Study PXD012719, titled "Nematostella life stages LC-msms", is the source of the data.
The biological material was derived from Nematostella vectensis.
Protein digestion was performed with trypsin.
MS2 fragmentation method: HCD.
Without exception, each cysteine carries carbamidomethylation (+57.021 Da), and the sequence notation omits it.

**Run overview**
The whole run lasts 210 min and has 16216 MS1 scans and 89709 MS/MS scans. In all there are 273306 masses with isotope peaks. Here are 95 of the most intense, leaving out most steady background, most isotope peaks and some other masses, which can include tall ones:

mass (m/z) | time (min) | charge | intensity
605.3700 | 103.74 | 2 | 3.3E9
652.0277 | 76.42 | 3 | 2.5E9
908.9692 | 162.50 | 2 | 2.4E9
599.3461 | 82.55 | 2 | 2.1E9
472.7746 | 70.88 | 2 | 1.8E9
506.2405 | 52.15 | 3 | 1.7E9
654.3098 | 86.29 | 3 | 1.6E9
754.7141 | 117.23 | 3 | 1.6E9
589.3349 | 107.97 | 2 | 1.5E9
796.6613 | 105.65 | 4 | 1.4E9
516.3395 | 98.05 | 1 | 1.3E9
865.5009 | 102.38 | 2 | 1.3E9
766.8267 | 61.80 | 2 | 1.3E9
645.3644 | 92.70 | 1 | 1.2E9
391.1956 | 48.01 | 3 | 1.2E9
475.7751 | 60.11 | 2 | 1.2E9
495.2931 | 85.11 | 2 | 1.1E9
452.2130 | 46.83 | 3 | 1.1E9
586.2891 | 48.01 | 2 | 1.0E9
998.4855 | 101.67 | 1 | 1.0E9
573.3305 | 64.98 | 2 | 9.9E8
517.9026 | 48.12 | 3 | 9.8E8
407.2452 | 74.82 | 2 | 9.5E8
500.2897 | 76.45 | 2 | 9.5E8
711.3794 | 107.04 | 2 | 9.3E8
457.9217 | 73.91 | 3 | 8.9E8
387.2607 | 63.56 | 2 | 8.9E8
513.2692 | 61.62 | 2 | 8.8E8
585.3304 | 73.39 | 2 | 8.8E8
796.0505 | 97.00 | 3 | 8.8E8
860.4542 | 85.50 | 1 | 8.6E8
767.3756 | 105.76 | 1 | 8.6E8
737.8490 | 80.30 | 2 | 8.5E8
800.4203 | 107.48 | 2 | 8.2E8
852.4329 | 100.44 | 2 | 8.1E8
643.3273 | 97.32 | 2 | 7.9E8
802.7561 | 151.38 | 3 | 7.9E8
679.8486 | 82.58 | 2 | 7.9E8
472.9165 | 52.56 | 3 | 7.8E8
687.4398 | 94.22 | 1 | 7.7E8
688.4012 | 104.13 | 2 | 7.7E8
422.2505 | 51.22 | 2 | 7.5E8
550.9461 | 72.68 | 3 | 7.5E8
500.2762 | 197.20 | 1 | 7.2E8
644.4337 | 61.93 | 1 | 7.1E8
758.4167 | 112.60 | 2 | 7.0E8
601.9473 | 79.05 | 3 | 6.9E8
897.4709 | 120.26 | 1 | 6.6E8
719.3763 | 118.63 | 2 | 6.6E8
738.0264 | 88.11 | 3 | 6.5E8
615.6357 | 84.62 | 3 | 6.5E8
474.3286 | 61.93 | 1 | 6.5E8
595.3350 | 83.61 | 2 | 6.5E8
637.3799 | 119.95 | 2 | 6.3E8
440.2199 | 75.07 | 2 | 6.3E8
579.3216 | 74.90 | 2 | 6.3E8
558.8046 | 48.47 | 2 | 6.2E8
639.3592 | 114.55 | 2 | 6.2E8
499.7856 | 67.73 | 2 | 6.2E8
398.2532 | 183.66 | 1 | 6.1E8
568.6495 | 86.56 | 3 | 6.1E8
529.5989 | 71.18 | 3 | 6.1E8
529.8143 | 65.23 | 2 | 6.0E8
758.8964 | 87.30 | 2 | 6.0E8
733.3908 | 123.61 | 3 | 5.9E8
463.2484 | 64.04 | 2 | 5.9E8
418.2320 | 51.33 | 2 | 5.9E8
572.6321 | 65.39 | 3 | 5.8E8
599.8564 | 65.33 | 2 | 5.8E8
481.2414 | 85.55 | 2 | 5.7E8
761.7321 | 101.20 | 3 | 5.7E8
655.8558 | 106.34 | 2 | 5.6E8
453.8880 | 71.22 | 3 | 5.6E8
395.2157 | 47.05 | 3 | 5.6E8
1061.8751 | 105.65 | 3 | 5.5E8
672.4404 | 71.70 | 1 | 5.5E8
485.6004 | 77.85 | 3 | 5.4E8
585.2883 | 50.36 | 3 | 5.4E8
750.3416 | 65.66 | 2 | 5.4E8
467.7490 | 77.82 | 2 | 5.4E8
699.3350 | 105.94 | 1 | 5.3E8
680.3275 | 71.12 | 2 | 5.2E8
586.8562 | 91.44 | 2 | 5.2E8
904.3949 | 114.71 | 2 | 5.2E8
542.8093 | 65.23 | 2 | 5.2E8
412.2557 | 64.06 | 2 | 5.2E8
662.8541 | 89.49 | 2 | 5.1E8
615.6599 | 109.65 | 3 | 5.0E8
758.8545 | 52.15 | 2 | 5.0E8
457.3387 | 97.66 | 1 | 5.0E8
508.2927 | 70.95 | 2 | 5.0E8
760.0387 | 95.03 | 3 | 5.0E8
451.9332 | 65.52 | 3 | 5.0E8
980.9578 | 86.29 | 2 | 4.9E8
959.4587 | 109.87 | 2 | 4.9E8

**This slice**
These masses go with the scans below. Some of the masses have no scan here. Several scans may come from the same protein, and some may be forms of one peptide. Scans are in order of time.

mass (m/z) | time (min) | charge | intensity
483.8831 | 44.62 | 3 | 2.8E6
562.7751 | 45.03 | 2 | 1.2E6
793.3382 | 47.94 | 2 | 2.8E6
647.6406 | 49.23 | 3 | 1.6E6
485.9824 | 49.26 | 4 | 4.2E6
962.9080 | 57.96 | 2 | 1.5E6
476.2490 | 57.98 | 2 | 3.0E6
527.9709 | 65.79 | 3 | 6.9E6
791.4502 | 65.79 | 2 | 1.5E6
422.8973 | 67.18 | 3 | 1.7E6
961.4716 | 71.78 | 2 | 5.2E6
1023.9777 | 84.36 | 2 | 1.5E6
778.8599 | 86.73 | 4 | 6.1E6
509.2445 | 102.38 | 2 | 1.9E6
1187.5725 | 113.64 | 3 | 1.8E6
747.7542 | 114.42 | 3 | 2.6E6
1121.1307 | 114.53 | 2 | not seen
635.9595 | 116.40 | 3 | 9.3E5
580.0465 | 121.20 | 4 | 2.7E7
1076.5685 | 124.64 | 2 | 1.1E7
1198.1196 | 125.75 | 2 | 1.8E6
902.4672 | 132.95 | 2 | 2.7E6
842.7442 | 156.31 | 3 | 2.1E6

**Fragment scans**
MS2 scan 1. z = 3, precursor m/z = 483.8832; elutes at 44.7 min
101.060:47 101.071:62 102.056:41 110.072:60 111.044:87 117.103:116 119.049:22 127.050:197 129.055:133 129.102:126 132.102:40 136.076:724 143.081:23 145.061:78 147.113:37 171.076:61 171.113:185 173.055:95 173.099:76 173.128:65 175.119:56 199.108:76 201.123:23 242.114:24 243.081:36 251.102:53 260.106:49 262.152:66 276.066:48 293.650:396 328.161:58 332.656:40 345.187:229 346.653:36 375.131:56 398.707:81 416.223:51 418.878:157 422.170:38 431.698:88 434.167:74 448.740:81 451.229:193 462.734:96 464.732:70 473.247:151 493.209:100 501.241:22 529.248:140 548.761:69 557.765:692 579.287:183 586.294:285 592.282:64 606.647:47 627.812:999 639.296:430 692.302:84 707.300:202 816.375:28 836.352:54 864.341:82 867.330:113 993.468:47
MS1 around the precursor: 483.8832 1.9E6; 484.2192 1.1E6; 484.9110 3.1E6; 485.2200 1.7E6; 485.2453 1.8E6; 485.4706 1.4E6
Call: GDYGERGEP(ox)GAP(ox)GR
Conf.: moderate
Fragment annotation:
imm(E): 102.06
imm(Y): 136.08
internal-P(ox)G-CO: 143.08
a2: 145.06
internal-P(ox)G: 171.08
b2: 173.06
y3++: 173.10
y1: 175.12
internal-P(ox)GA: 242.11
y6++: 293.65
y3-NH3: 328.16
y3: 345.19
b4-H2O: 375.13
y4: 416.22
y9++: 464.73
y5: 473.25
y10++: 529.25
y11-H2O++: 548.76
y11++: 557.77
y6: 586.29
y12++: 639.30
a8: 836.35
b8: 864.34

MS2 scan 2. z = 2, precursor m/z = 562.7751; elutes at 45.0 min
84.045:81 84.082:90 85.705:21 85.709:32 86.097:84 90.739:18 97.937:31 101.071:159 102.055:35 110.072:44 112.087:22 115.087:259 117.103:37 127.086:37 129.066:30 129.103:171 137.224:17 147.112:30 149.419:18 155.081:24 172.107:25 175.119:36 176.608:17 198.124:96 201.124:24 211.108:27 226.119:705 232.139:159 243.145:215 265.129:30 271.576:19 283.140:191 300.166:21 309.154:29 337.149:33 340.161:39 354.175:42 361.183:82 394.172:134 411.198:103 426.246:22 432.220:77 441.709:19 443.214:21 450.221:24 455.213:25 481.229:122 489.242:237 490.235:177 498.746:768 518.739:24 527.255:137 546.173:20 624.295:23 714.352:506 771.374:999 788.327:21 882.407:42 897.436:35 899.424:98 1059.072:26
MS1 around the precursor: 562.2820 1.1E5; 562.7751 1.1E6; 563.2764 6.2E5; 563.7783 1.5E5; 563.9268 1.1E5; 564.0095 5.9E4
Call: AGPQGPQGAEGR
Conf.: very high
Fragment annotation:
imm(E-H2O): 84.05
a2: 101.07
imm(E): 102.06
imm(R-NH3): 112.09
internal-GP-CO: 127.09
b2: 129.07
internal-GP: 155.08
y1: 175.12
a3: 198.12
b3: 226.12
y2: 232.14
internal-GPQ: 283.14
y6++: 309.15
b4-NH3: 337.15
internal-GPQG: 340.16
b4: 354.18
y3: 361.18
b5-NH3: 394.17
b5: 411.20
y4: 432.22
y9-NH3++: 441.71
y9++: 450.22
y5: 489.24
b6-H2O: 490.24
y10++: 498.75
y11-NH3++: 518.74
y11++: 527.26
y7: 714.35
y8: 771.37
y9-NH3: 882.41
y9: 899.42

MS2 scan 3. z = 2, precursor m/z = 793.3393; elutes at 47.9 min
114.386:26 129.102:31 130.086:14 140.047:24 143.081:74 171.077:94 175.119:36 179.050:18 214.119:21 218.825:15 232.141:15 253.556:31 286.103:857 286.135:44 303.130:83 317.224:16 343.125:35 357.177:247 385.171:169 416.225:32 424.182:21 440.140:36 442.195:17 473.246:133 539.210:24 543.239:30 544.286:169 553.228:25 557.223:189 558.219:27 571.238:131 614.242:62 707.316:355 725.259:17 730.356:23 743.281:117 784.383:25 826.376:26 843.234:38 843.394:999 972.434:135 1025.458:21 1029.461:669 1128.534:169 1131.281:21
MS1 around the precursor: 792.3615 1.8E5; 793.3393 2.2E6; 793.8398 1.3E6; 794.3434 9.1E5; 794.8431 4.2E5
Call: GDP(ox)GDVGEP(ox)GEAGPSGR
Conf.: high
Fragment annotation:
internal-P(ox)G-CO: 143.08
internal-P(ox)G: 171.08
y1: 175.12
y2: 232.14
b3: 286.10
b4: 343.13
internal-P(ox)GDV: 385.17
y4: 416.23
b5-H2O: 440.14
internal-P(ox)GDVG: 442.20
y5: 473.25
b6-H2O: 539.21
y6: 544.29
b6: 557.22
internal-P(ox)GDVGE: 571.24
b7: 614.24
y15++: 707.32
y8: 730.36
b8: 743.28
y9-NH3: 826.38
y9: 843.39
y10: 972.43
y11: 1029.46
y12: 1128.53

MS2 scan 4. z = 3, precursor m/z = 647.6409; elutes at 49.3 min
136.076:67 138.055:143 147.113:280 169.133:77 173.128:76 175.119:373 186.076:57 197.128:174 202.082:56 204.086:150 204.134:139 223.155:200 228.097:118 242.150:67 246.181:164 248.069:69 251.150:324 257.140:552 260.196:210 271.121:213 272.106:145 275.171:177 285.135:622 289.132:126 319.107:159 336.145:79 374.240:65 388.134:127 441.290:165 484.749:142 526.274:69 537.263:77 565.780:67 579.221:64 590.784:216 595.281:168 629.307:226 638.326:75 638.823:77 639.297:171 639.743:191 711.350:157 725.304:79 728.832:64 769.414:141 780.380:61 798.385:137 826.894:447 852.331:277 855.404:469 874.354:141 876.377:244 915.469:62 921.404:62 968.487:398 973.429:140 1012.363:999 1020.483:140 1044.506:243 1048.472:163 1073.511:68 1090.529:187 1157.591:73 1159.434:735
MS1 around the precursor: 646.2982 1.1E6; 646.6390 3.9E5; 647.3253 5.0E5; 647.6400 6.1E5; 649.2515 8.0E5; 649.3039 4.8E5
Call: CKPVGCDGVLGSGQHVDR
Conf.: very high
Fragment annotation:
y1: 175.12
internal-GSG: 202.08
b2-H2O: 271.12
b2-NH3: 272.11
b2: 289.13
y9++: 484.75
y4: 526.27
y6: 711.35
y14++: 728.83
y7-H2O: 780.38
y7: 798.39
y16++: 826.89
y8: 855.40
b8: 874.35
y9: 968.49
b9: 973.43

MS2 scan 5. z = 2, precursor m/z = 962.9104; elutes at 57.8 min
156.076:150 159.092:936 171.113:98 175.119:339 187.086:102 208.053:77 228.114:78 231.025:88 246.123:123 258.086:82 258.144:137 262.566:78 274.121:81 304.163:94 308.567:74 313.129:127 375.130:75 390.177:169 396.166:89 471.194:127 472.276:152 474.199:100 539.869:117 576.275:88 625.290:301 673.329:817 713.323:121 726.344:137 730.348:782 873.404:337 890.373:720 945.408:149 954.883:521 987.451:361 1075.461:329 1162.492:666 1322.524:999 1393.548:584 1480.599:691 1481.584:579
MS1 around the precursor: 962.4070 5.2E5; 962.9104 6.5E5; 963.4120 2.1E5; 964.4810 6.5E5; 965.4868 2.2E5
Call: IGSWSACSNACGPGSQER at M+1
Conf.: very high
Fragment annotation:
imm(W): 159.09
b2: 171.11
y1: 175.12
internal-SW-CO: 246.12
b3: 258.14
internal-SW: 274.12
y2: 304.16
y5: 576.28
y6: 673.33
y7-NH3: 713.32
y7: 730.35
y8: 890.37
y10: 1075.46
y11: 1162.49
y12: 1322.52
y13: 1393.55
y14: 1480.60

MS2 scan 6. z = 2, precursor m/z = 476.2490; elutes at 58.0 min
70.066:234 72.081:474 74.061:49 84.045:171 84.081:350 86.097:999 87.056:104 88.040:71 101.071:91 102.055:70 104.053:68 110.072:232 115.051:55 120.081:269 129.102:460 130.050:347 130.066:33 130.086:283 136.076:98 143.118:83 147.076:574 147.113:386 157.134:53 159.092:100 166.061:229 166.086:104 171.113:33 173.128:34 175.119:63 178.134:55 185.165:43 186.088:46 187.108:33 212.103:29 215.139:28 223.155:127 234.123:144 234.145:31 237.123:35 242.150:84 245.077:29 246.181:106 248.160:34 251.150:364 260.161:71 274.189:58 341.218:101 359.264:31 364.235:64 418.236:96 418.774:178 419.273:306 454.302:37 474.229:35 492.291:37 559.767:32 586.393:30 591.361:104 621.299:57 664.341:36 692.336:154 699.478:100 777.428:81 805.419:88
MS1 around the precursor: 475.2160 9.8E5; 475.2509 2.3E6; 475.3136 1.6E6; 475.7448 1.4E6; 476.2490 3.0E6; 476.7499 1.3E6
Call: no reliable match

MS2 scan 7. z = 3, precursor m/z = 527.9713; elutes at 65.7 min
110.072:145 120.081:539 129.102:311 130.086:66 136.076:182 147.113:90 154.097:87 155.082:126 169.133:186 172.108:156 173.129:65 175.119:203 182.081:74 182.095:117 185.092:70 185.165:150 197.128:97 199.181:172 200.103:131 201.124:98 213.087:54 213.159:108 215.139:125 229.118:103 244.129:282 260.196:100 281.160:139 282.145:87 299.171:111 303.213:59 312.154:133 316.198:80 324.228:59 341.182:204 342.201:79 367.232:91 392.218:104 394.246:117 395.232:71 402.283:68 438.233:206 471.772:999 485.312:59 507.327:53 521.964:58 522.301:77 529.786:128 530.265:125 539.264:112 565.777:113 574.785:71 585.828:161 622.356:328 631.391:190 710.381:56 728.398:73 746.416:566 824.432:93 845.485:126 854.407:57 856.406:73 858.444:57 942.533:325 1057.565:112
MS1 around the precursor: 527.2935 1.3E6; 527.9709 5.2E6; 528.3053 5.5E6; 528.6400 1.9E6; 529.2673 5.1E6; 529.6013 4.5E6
Call: QAVIIDPVDTQVKR
Conf.: very high
Fragment annotation:
internal-PV-CO: 169.13
a2: 172.11
y1: 175.12
b2-H2O: 182.10
internal-DP-CO: 185.09
internal-VI-CO: 185.17
internal-PV: 197.13
b2: 200.10
internal-ID-CO: 201.12
internal-DP: 213.09
internal-VI: 213.16
internal-ID: 229.12
b3-H2O: 281.16
b3-NH3: 282.15
b3: 299.17
y2: 303.21
internal-DPV: 312.15
y5++: 316.20
internal-IID: 342.20
b4-H2O: 394.25
b4-NH3: 395.23
y3: 402.28
y8++: 471.77
b5-H2O: 507.33
p-H2O+++: 521.96
p-H2O+++ isotope: 522.30
y10++: 585.83
b6-H2O: 622.36
y5: 631.39
y6-H2O: 728.40
y6: 746.42
y7: 845.49
y8: 942.53
y9: 1057.57

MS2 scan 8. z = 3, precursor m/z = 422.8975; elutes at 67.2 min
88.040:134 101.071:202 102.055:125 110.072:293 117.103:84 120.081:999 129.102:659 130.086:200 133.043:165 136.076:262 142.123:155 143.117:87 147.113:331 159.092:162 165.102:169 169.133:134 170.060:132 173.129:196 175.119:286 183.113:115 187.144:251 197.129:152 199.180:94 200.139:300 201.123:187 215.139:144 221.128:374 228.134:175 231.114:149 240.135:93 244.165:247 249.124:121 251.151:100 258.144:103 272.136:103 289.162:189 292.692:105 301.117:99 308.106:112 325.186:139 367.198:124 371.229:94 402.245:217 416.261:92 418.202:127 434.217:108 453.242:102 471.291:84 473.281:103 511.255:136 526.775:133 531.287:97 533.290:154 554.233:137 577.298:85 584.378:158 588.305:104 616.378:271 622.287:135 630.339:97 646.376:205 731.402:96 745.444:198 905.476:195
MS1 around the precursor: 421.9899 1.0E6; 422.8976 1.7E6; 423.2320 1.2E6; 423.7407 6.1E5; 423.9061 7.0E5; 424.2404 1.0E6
Call: LTFCVLEKEK
Conf.: very high
Fragment annotation:
imm(E): 102.06
imm(F): 120.08
y1-H2O: 129.10
y1-NH3: 130.09
imm(C(cam)): 133.04
y1: 147.11
a2: 187.14
b2-H2O: 197.13
b2: 215.14
y2-H2O: 258.14
internal-LEK: 371.23
y7++: 453.24
y8++: 526.78
y4: 533.29
y9++: 577.30
y5: 646.38
y6: 745.44
y7: 905.48

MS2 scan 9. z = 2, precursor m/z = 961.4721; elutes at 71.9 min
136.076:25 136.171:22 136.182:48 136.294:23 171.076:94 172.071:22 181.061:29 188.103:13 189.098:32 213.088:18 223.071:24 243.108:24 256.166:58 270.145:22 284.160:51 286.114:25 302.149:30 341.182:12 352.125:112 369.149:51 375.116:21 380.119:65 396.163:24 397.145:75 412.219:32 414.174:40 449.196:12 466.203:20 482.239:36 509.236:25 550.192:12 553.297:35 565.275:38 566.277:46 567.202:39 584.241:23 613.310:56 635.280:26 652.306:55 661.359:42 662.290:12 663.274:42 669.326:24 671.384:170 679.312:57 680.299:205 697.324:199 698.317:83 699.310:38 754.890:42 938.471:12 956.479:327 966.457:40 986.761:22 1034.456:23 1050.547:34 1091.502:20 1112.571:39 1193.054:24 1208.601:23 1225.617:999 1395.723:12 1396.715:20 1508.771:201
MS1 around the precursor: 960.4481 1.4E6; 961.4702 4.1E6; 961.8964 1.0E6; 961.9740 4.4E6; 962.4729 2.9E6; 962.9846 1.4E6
Call: GANGNP(ox)GIP(ox)GVP(ox)GDAGLTGPR
Conf.: low
Fragment annotation:
internal-P(ox)G: 171.08
internal-NG: 172.07
b3: 243.11
internal-P(ox)GV: 270.15
internal-P(ox)GI: 284.16
internal-NGN: 286.11
internal-GIP(ox)G: 341.18
b5-H2O: 396.16
b5-NH3: 397.15
b5: 414.17
internal-P(ox)GIP(ox)GV: 553.30
b7: 584.24
y13++: 613.31
a8: 669.33
y7: 671.38
b8-H2O: 679.31
b8-NH3: 680.30
b8: 697.32
y16++: 754.89
y10-H2O: 938.47
y10: 956.48
b11: 966.46
y12: 1112.57
y13-NH3: 1208.60
y13: 1225.62
y15: 1395.72
y15 isotope: 1396.72
y16: 1508.77

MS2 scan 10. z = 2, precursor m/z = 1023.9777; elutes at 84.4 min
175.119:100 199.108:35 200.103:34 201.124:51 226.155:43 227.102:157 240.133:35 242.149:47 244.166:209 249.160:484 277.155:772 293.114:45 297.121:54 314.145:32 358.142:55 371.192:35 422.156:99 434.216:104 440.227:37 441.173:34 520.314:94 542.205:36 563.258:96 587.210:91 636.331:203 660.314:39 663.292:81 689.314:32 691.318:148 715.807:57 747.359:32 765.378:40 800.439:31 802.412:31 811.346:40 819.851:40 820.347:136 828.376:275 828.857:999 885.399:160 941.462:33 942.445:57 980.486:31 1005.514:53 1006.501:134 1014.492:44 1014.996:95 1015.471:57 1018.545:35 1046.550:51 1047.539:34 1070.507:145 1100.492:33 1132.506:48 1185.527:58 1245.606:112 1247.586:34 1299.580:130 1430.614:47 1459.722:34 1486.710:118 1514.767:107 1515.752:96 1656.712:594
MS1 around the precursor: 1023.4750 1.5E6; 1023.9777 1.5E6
Call: YLIPEMNDEIHQEQMR at M+1
Conf.: very high
Fragment annotation:
y1: 175.12
internal-PE-CO: 199.11
internal-PE: 227.10
a2: 249.16
b2: 277.16
internal-PEM: 358.14
y3: 434.22
y4: 563.26
internal-PEMND: 587.21
y5: 691.32
y11++: 715.81
y6-NH3: 811.35
y13-H2O++: 819.85
y13-NH3++: 820.35
y6: 828.38
y13++: 828.86
y14++: 885.40
y7: 941.46
y8: 1070.51
y9: 1185.53
y10: 1299.58
y11: 1430.61
y13: 1656.71

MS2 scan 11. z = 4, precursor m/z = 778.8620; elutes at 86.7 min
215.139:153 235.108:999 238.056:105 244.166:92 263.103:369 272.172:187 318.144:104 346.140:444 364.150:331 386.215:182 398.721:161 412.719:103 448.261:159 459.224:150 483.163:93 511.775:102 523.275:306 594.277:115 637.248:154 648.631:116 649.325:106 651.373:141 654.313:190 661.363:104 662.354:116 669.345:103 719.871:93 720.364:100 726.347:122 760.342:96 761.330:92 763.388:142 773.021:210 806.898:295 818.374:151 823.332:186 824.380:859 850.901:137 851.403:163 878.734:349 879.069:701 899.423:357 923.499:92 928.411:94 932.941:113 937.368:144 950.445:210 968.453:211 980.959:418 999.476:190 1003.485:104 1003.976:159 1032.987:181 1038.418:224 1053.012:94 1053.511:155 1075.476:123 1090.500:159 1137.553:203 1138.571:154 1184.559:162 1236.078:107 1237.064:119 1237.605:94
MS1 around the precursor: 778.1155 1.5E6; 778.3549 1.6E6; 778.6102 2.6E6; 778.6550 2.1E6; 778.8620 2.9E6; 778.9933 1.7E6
Call: DFTLYPGHDYTGMSSTTVDEELKHNPR at M+2
Conf.: very high
Fragment annotation:
internal-TL: 215.14
a2: 235.11
b2: 263.10
y2: 272.17
internal-YPG: 318.14
b3-H2O: 346.14
b3: 364.15
y3: 386.22
b4-H2O: 459.22
y8++: 511.78
y4: 523.28
y5: 651.37
y11++: 669.35
y12++: 719.87
y13++: 763.39
y20+++: 773.02
y14++: 806.90
y22+++: 824.38
y23+++: 878.73
y23+++ isotope: 879.07
y18++: 1032.99
y19++: 1090.50
y9: 1137.55
y22++: 1236.08

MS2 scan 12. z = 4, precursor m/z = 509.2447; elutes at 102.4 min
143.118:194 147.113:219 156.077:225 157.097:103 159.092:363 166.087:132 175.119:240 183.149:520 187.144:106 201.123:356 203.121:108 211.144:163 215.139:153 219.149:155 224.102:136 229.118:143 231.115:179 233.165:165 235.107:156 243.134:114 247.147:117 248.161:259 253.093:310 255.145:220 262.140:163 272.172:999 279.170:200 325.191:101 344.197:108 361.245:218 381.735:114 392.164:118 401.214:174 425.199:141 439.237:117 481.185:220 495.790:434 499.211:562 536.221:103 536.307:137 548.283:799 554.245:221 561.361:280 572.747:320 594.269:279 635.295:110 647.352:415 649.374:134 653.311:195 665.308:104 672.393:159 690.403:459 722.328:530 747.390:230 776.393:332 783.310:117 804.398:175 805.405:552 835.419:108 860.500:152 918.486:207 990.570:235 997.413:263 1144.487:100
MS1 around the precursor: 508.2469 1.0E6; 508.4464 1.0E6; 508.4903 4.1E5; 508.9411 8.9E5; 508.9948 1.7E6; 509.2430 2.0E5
Call: KHGNCDAVDFLEVFEPR at M+1
Conf.: very high
Fragment annotation:
y1: 175.12
y2-NH3: 255.15
y2: 272.17
b7++: 392.16
y3: 401.21
b9++: 499.21
y4: 548.28
b10++: 572.75
y5: 647.35
y6: 776.39
b9: 997.41
b10: 1144.49

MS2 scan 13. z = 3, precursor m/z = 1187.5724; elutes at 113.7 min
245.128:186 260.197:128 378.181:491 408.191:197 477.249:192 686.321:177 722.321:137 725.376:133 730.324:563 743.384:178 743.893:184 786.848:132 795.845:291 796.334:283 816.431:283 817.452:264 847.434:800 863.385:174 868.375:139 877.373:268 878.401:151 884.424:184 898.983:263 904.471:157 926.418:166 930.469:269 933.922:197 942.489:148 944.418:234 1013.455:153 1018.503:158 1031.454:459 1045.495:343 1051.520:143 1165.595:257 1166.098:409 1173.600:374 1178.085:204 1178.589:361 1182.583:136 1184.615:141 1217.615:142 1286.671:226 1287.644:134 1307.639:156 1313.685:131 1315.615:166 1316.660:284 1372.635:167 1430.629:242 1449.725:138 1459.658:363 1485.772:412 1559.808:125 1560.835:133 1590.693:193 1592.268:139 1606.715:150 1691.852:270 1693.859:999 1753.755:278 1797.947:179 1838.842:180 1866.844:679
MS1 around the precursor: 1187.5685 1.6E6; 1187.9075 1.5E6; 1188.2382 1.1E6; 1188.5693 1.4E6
Call: SQQGERPTPSEFDMYLPFYLKDNPELVCAK at M+1
Conf.: high
Fragment annotation:
internal-PF: 245.13
y3: 378.18
internal-PFY: 408.19
y4: 477.25
b6: 686.32
y12++: 725.38
b13++: 730.32
b14-H2O++: 786.85
b14++: 795.85
y7: 816.43
y14++: 847.43
b15-H2O++: 868.38
b15++: 877.37
b8: 884.42
y8: 930.47
b16++: 933.92
y9: 1045.50
y10: 1173.60
y11: 1286.67
b22++: 1315.62
b23++: 1372.64
y12: 1449.73
b13: 1459.66
b14: 1590.69
y14: 1693.86
b15: 1753.76
a16: 1838.84
b16: 1866.84

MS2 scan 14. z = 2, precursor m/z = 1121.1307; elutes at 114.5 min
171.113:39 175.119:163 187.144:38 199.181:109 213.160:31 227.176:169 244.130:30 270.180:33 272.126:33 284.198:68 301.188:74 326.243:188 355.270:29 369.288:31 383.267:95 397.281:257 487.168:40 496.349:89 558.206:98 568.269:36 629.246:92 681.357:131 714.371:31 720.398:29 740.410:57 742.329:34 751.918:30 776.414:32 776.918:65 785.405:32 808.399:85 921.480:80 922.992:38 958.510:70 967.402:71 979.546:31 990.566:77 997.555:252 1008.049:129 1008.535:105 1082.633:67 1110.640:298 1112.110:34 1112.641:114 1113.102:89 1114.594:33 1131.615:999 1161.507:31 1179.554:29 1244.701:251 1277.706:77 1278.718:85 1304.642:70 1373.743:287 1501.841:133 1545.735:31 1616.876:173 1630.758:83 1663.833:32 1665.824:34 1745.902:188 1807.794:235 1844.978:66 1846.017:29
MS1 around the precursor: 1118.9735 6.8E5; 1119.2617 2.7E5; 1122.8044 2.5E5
Call: LIVAVEDKEIPLLNNLYER
Conf.: very high
Fragment annotation:
internal-VA: 171.11
y1: 175.12
a2: 199.18
internal-IV: 213.16
b2: 227.18
internal-DK: 244.13
internal-VAV: 270.18
internal-IVA: 284.20
b3: 326.24
a4: 369.29
internal-IVAV: 383.27
b4: 397.28
b5: 496.35
y6: 808.40
y7: 921.48
y15++: 922.99
y16++: 958.51
b9-H2O: 979.55
b9: 997.56
y17++: 1008.05
b10: 1110.64
y9-NH3: 1114.59
y9: 1131.62
y10: 1244.70
y11: 1373.74
y12: 1501.84
y13: 1616.88
y14: 1745.90
y15: 1844.98

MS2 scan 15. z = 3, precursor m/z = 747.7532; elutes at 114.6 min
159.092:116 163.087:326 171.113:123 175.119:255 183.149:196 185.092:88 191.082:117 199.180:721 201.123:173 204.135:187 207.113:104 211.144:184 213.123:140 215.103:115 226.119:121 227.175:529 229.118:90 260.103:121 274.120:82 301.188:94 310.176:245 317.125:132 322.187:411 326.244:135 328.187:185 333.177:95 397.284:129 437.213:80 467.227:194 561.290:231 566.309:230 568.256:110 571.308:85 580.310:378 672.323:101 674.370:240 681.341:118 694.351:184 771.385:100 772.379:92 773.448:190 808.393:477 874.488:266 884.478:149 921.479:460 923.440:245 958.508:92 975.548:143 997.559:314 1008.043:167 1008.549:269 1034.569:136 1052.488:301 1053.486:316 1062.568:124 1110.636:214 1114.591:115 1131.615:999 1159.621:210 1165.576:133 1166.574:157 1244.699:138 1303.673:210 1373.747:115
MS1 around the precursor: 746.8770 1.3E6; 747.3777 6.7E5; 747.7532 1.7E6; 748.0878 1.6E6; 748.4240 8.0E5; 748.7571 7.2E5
The same neutral mass as scan 14, at another charge and at about the same time. Recurring here: that scan's y1, y6, y7, y9, y10, y11, y16++ and y17++.
Call: LIVAVEDKEIPLLNNLYER
Conf.: very high
Fragment annotation:
internal-VA: 171.11
y1: 175.12
internal-IP-CO: 183.15
a2: 199.18
internal-VE-CO: 201.12
internal-IP: 211.14
b2: 227.18
internal-VE: 229.12
b3: 326.24
b4: 397.28
y3: 467.23
y9++: 566.31
y4: 580.31
y5: 694.35
y6: 808.39
y7: 921.48
y16++: 958.51
b9: 997.56
y17++: 1008.04
y17++ isotope: 1008.55
y8: 1034.57
b10: 1110.64
y9-NH3: 1114.59
y9: 1131.62
y10: 1244.70
y11: 1373.75

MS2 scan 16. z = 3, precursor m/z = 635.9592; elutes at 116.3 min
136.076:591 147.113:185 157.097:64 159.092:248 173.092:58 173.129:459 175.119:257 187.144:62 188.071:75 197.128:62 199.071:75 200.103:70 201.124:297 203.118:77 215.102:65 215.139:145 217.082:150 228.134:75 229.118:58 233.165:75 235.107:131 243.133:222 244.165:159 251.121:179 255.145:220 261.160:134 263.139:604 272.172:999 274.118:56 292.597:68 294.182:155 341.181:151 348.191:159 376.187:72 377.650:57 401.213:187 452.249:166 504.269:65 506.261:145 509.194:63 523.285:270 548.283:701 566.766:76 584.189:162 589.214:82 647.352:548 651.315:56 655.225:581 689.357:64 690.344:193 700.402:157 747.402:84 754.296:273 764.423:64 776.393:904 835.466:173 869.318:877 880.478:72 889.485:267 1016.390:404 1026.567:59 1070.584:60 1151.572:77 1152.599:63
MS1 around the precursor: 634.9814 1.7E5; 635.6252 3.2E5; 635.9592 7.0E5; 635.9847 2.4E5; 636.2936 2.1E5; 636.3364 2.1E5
Call: HGNCDAVDFLEVFEPR at M+1
Conf.: very high
Fragment annotation:
y1: 175.12
internal-EV-CO: 201.12
internal-VD: 215.10
internal-LE-CO: 215.14
internal-EV: 229.12
internal-FL-CO: 233.17
internal-LE: 243.13
y2-NH3: 255.15
internal-FL: 261.16
y2: 272.17
b5++: 292.60
internal-DFL: 376.19
b7++: 377.65
y3: 401.21
y4: 548.28
b5: 584.19
y5: 647.35
b6: 655.23
b7: 754.30
y6: 776.39
b8: 869.32
y7: 889.49
b9: 1016.39
y9: 1151.57

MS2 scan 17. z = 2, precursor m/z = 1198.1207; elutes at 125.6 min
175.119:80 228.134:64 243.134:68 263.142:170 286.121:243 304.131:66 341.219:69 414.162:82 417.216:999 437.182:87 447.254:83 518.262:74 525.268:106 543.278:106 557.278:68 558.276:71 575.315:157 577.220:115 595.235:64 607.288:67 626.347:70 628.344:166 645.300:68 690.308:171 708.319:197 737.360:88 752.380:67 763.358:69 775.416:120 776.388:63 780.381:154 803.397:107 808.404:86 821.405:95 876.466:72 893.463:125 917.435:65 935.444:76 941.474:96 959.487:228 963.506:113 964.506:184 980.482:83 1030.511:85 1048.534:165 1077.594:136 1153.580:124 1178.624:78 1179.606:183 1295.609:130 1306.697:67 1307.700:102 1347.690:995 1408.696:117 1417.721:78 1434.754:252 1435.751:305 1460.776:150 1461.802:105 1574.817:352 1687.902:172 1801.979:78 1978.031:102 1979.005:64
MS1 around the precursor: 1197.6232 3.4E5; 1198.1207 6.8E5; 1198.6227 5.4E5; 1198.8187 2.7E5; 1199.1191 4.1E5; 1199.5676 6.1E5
Call: DSAGTYLINLPTWSTTVQAAGTK
Conf.: high
Fragment annotation:
internal-LIN: 341.22
b5-H2O: 414.16
y5: 447.25
y6: 575.32
b6-H2O: 577.22
b6: 595.24
b7-H2O: 690.31
b7: 708.32
b8-H2O: 803.40
b8: 821.41
b9-H2O: 917.44
b9: 935.44
y10: 963.51
b10-H2O: 1030.51
b10: 1048.53
y13: 1347.69
y14: 1460.78
y15: 1574.82
y16: 1687.90

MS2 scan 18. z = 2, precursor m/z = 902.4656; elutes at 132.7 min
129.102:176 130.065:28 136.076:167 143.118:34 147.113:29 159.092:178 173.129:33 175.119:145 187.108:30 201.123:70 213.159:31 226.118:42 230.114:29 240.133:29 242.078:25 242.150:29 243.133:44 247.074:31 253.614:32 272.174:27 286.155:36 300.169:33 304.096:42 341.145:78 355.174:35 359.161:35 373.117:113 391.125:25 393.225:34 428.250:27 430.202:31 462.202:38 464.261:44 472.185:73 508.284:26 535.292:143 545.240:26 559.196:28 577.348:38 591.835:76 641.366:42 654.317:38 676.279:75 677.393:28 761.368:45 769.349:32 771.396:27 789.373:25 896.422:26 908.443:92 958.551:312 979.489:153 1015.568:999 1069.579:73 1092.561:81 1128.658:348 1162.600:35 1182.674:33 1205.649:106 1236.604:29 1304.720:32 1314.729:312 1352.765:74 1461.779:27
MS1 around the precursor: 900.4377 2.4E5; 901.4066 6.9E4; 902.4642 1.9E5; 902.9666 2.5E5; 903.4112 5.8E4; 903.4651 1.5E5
Call: MDGSVWLGPNAVLAFAR
Conf.: very high
Fragment annotation:
imm(W): 159.09
y1: 175.12
internal-SV: 187.11
internal-VL: 213.16
b2: 247.07
internal-WL-CO: 272.17
internal-VW: 286.16
internal-WL: 300.17
b3: 304.10
b4-H2O: 373.12
b4: 391.13
y3: 393.23
y4: 464.26
b5-H2O: 472.19
y10++: 508.28
y5: 577.35
b6: 676.28
a7: 761.37
b7: 789.37
y9: 958.55
y10: 1015.57
y11: 1128.66
y12: 1314.73

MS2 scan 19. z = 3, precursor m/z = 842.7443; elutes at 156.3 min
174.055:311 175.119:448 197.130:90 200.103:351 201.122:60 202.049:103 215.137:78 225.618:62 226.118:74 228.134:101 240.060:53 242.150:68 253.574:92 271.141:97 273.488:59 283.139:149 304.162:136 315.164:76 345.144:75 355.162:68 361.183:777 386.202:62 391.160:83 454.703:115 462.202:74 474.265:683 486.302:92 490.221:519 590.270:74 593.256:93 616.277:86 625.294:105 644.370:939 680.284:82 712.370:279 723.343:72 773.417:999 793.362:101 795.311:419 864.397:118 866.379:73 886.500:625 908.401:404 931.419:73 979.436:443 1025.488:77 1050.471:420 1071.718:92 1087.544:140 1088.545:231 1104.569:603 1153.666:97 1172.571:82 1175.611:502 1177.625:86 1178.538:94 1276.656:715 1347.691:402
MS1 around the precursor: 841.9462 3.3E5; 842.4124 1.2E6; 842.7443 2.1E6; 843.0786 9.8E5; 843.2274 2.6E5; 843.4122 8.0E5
Call: no confident match

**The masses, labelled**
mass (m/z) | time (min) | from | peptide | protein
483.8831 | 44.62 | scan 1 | GDYGERGEP(ox)GAP(ox)GR (uncertain) | Fibrillar collagen NC1 domain-containing protein (A7S288), if the peptide is right
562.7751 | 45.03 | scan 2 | AGPQGPQGAEGR | Fibrillar collagen NC1 domain-containing protein (A7S288)
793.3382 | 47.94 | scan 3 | GDP(ox)GDVGEP(ox)GEAGPSGR | Fibrillar collagen NC1 domain-containing protein (A7S288)
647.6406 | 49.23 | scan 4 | CKPVGCDGVLGSGQHVDR | Peptidase M12B domain-containing protein (A7SIU9)
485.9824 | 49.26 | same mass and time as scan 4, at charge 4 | CKPVGCDGVLGSGQHVDR | Peptidase M12B domain-containing protein (A7SIU9)
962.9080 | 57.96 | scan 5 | IGSWSACSNACGPGSQER at M+1 | Peptidase M12B domain-containing protein (A7SIU9)
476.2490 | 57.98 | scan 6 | not assigned | -
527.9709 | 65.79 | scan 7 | QAVIIDPVDTQVKR | Persulfide dioxygenase ETHE1, mitochondrial (A7S2J6)
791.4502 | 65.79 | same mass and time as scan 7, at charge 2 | QAVIIDPVDTQVKR | Persulfide dioxygenase ETHE1, mitochondrial (A7S2J6)
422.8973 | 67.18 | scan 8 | LTFCVLEKEK | v1g172254
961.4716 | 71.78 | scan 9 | GANGNP(ox)GIP(ox)GVP(ox)GDAGLTGPR (only a guess) | Fibrillar collagen NC1 domain-containing protein (A7S288), if the peptide is right
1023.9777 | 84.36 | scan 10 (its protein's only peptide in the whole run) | YLIPEMNDEIHQEQMR at M+1 | K Homology domain-containing protein (A7RWI4) (rests on one peptide)
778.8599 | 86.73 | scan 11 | DFTLYPGHDYTGMSSTTVDEELKHNPR at M+2 | Persulfide dioxygenase ETHE1, mitochondrial (A7S2J6)
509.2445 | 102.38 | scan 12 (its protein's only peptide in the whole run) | KHGNCDAVDFLEVFEPR at M+1 | CUB domain-containing protein (A7S3E4) (rests on one peptide)
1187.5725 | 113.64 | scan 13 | SQQGERPTPSEFDMYLPFYLKDNPELVCAK at M+1 | SSD domain-containing protein (A7S0G1)
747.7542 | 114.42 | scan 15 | LIVAVEDKEIPLLNNLYER | v1g172254
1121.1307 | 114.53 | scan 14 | LIVAVEDKEIPLLNNLYER | v1g172254
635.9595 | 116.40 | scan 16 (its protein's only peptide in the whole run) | HGNCDAVDFLEVFEPR at M+1 | CUB domain-containing protein (A7S3E4) (rests on one peptide)
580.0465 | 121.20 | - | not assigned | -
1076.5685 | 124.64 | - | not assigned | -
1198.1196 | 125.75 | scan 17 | DSAGTYLINLPTWSTTVQAAGTK | Peptidase M12B domain-containing protein (A7SIU9)
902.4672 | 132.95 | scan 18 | MDGSVWLGPNAVLAFAR | v1g172254
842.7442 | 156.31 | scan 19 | not assigned | -

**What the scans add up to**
- Scans 2 and 3: 2 peptides of Fibrillar collagen NC1 domain-containing protein (NEMVEDRAFT_v1g205652, A7S288). These scans cover residues 182-198 and 406-417 of its 1448 residues. Scans 1 and 9 may belong here too.
- Scans 4, 5 and 17: 3 peptides of Peptidase M12B domain-containing protein (NEMVEDRAFT_v1g212947, A7SIU9). These scans cover residues 577-594, 658-680 and 834-851 of its 980 residues.
- Scans 7 and 11: 2 peptides of Persulfide dioxygenase ETHE1, mitochondrial (NEMVEDRAFT_v1g184895, A7S2J6). These scans cover residues 29-42 and 169-195 of its 242 residues.
- Scans 8, 14, 15 and 18: 3 peptides of L-2-hydroxyglutarate dehydrogenase, mitochondrial (v1g172254, A7SMW7). These scans cover residues 65-74, 128-146 and 312-328 of its 456 residues.
- Scans 12 and 16: 2 peptides of CUB domain-containing protein (NEMVEDRAFT_v1g35437, A7S3E4). These scans cover residues 55-71 of its 238 residues.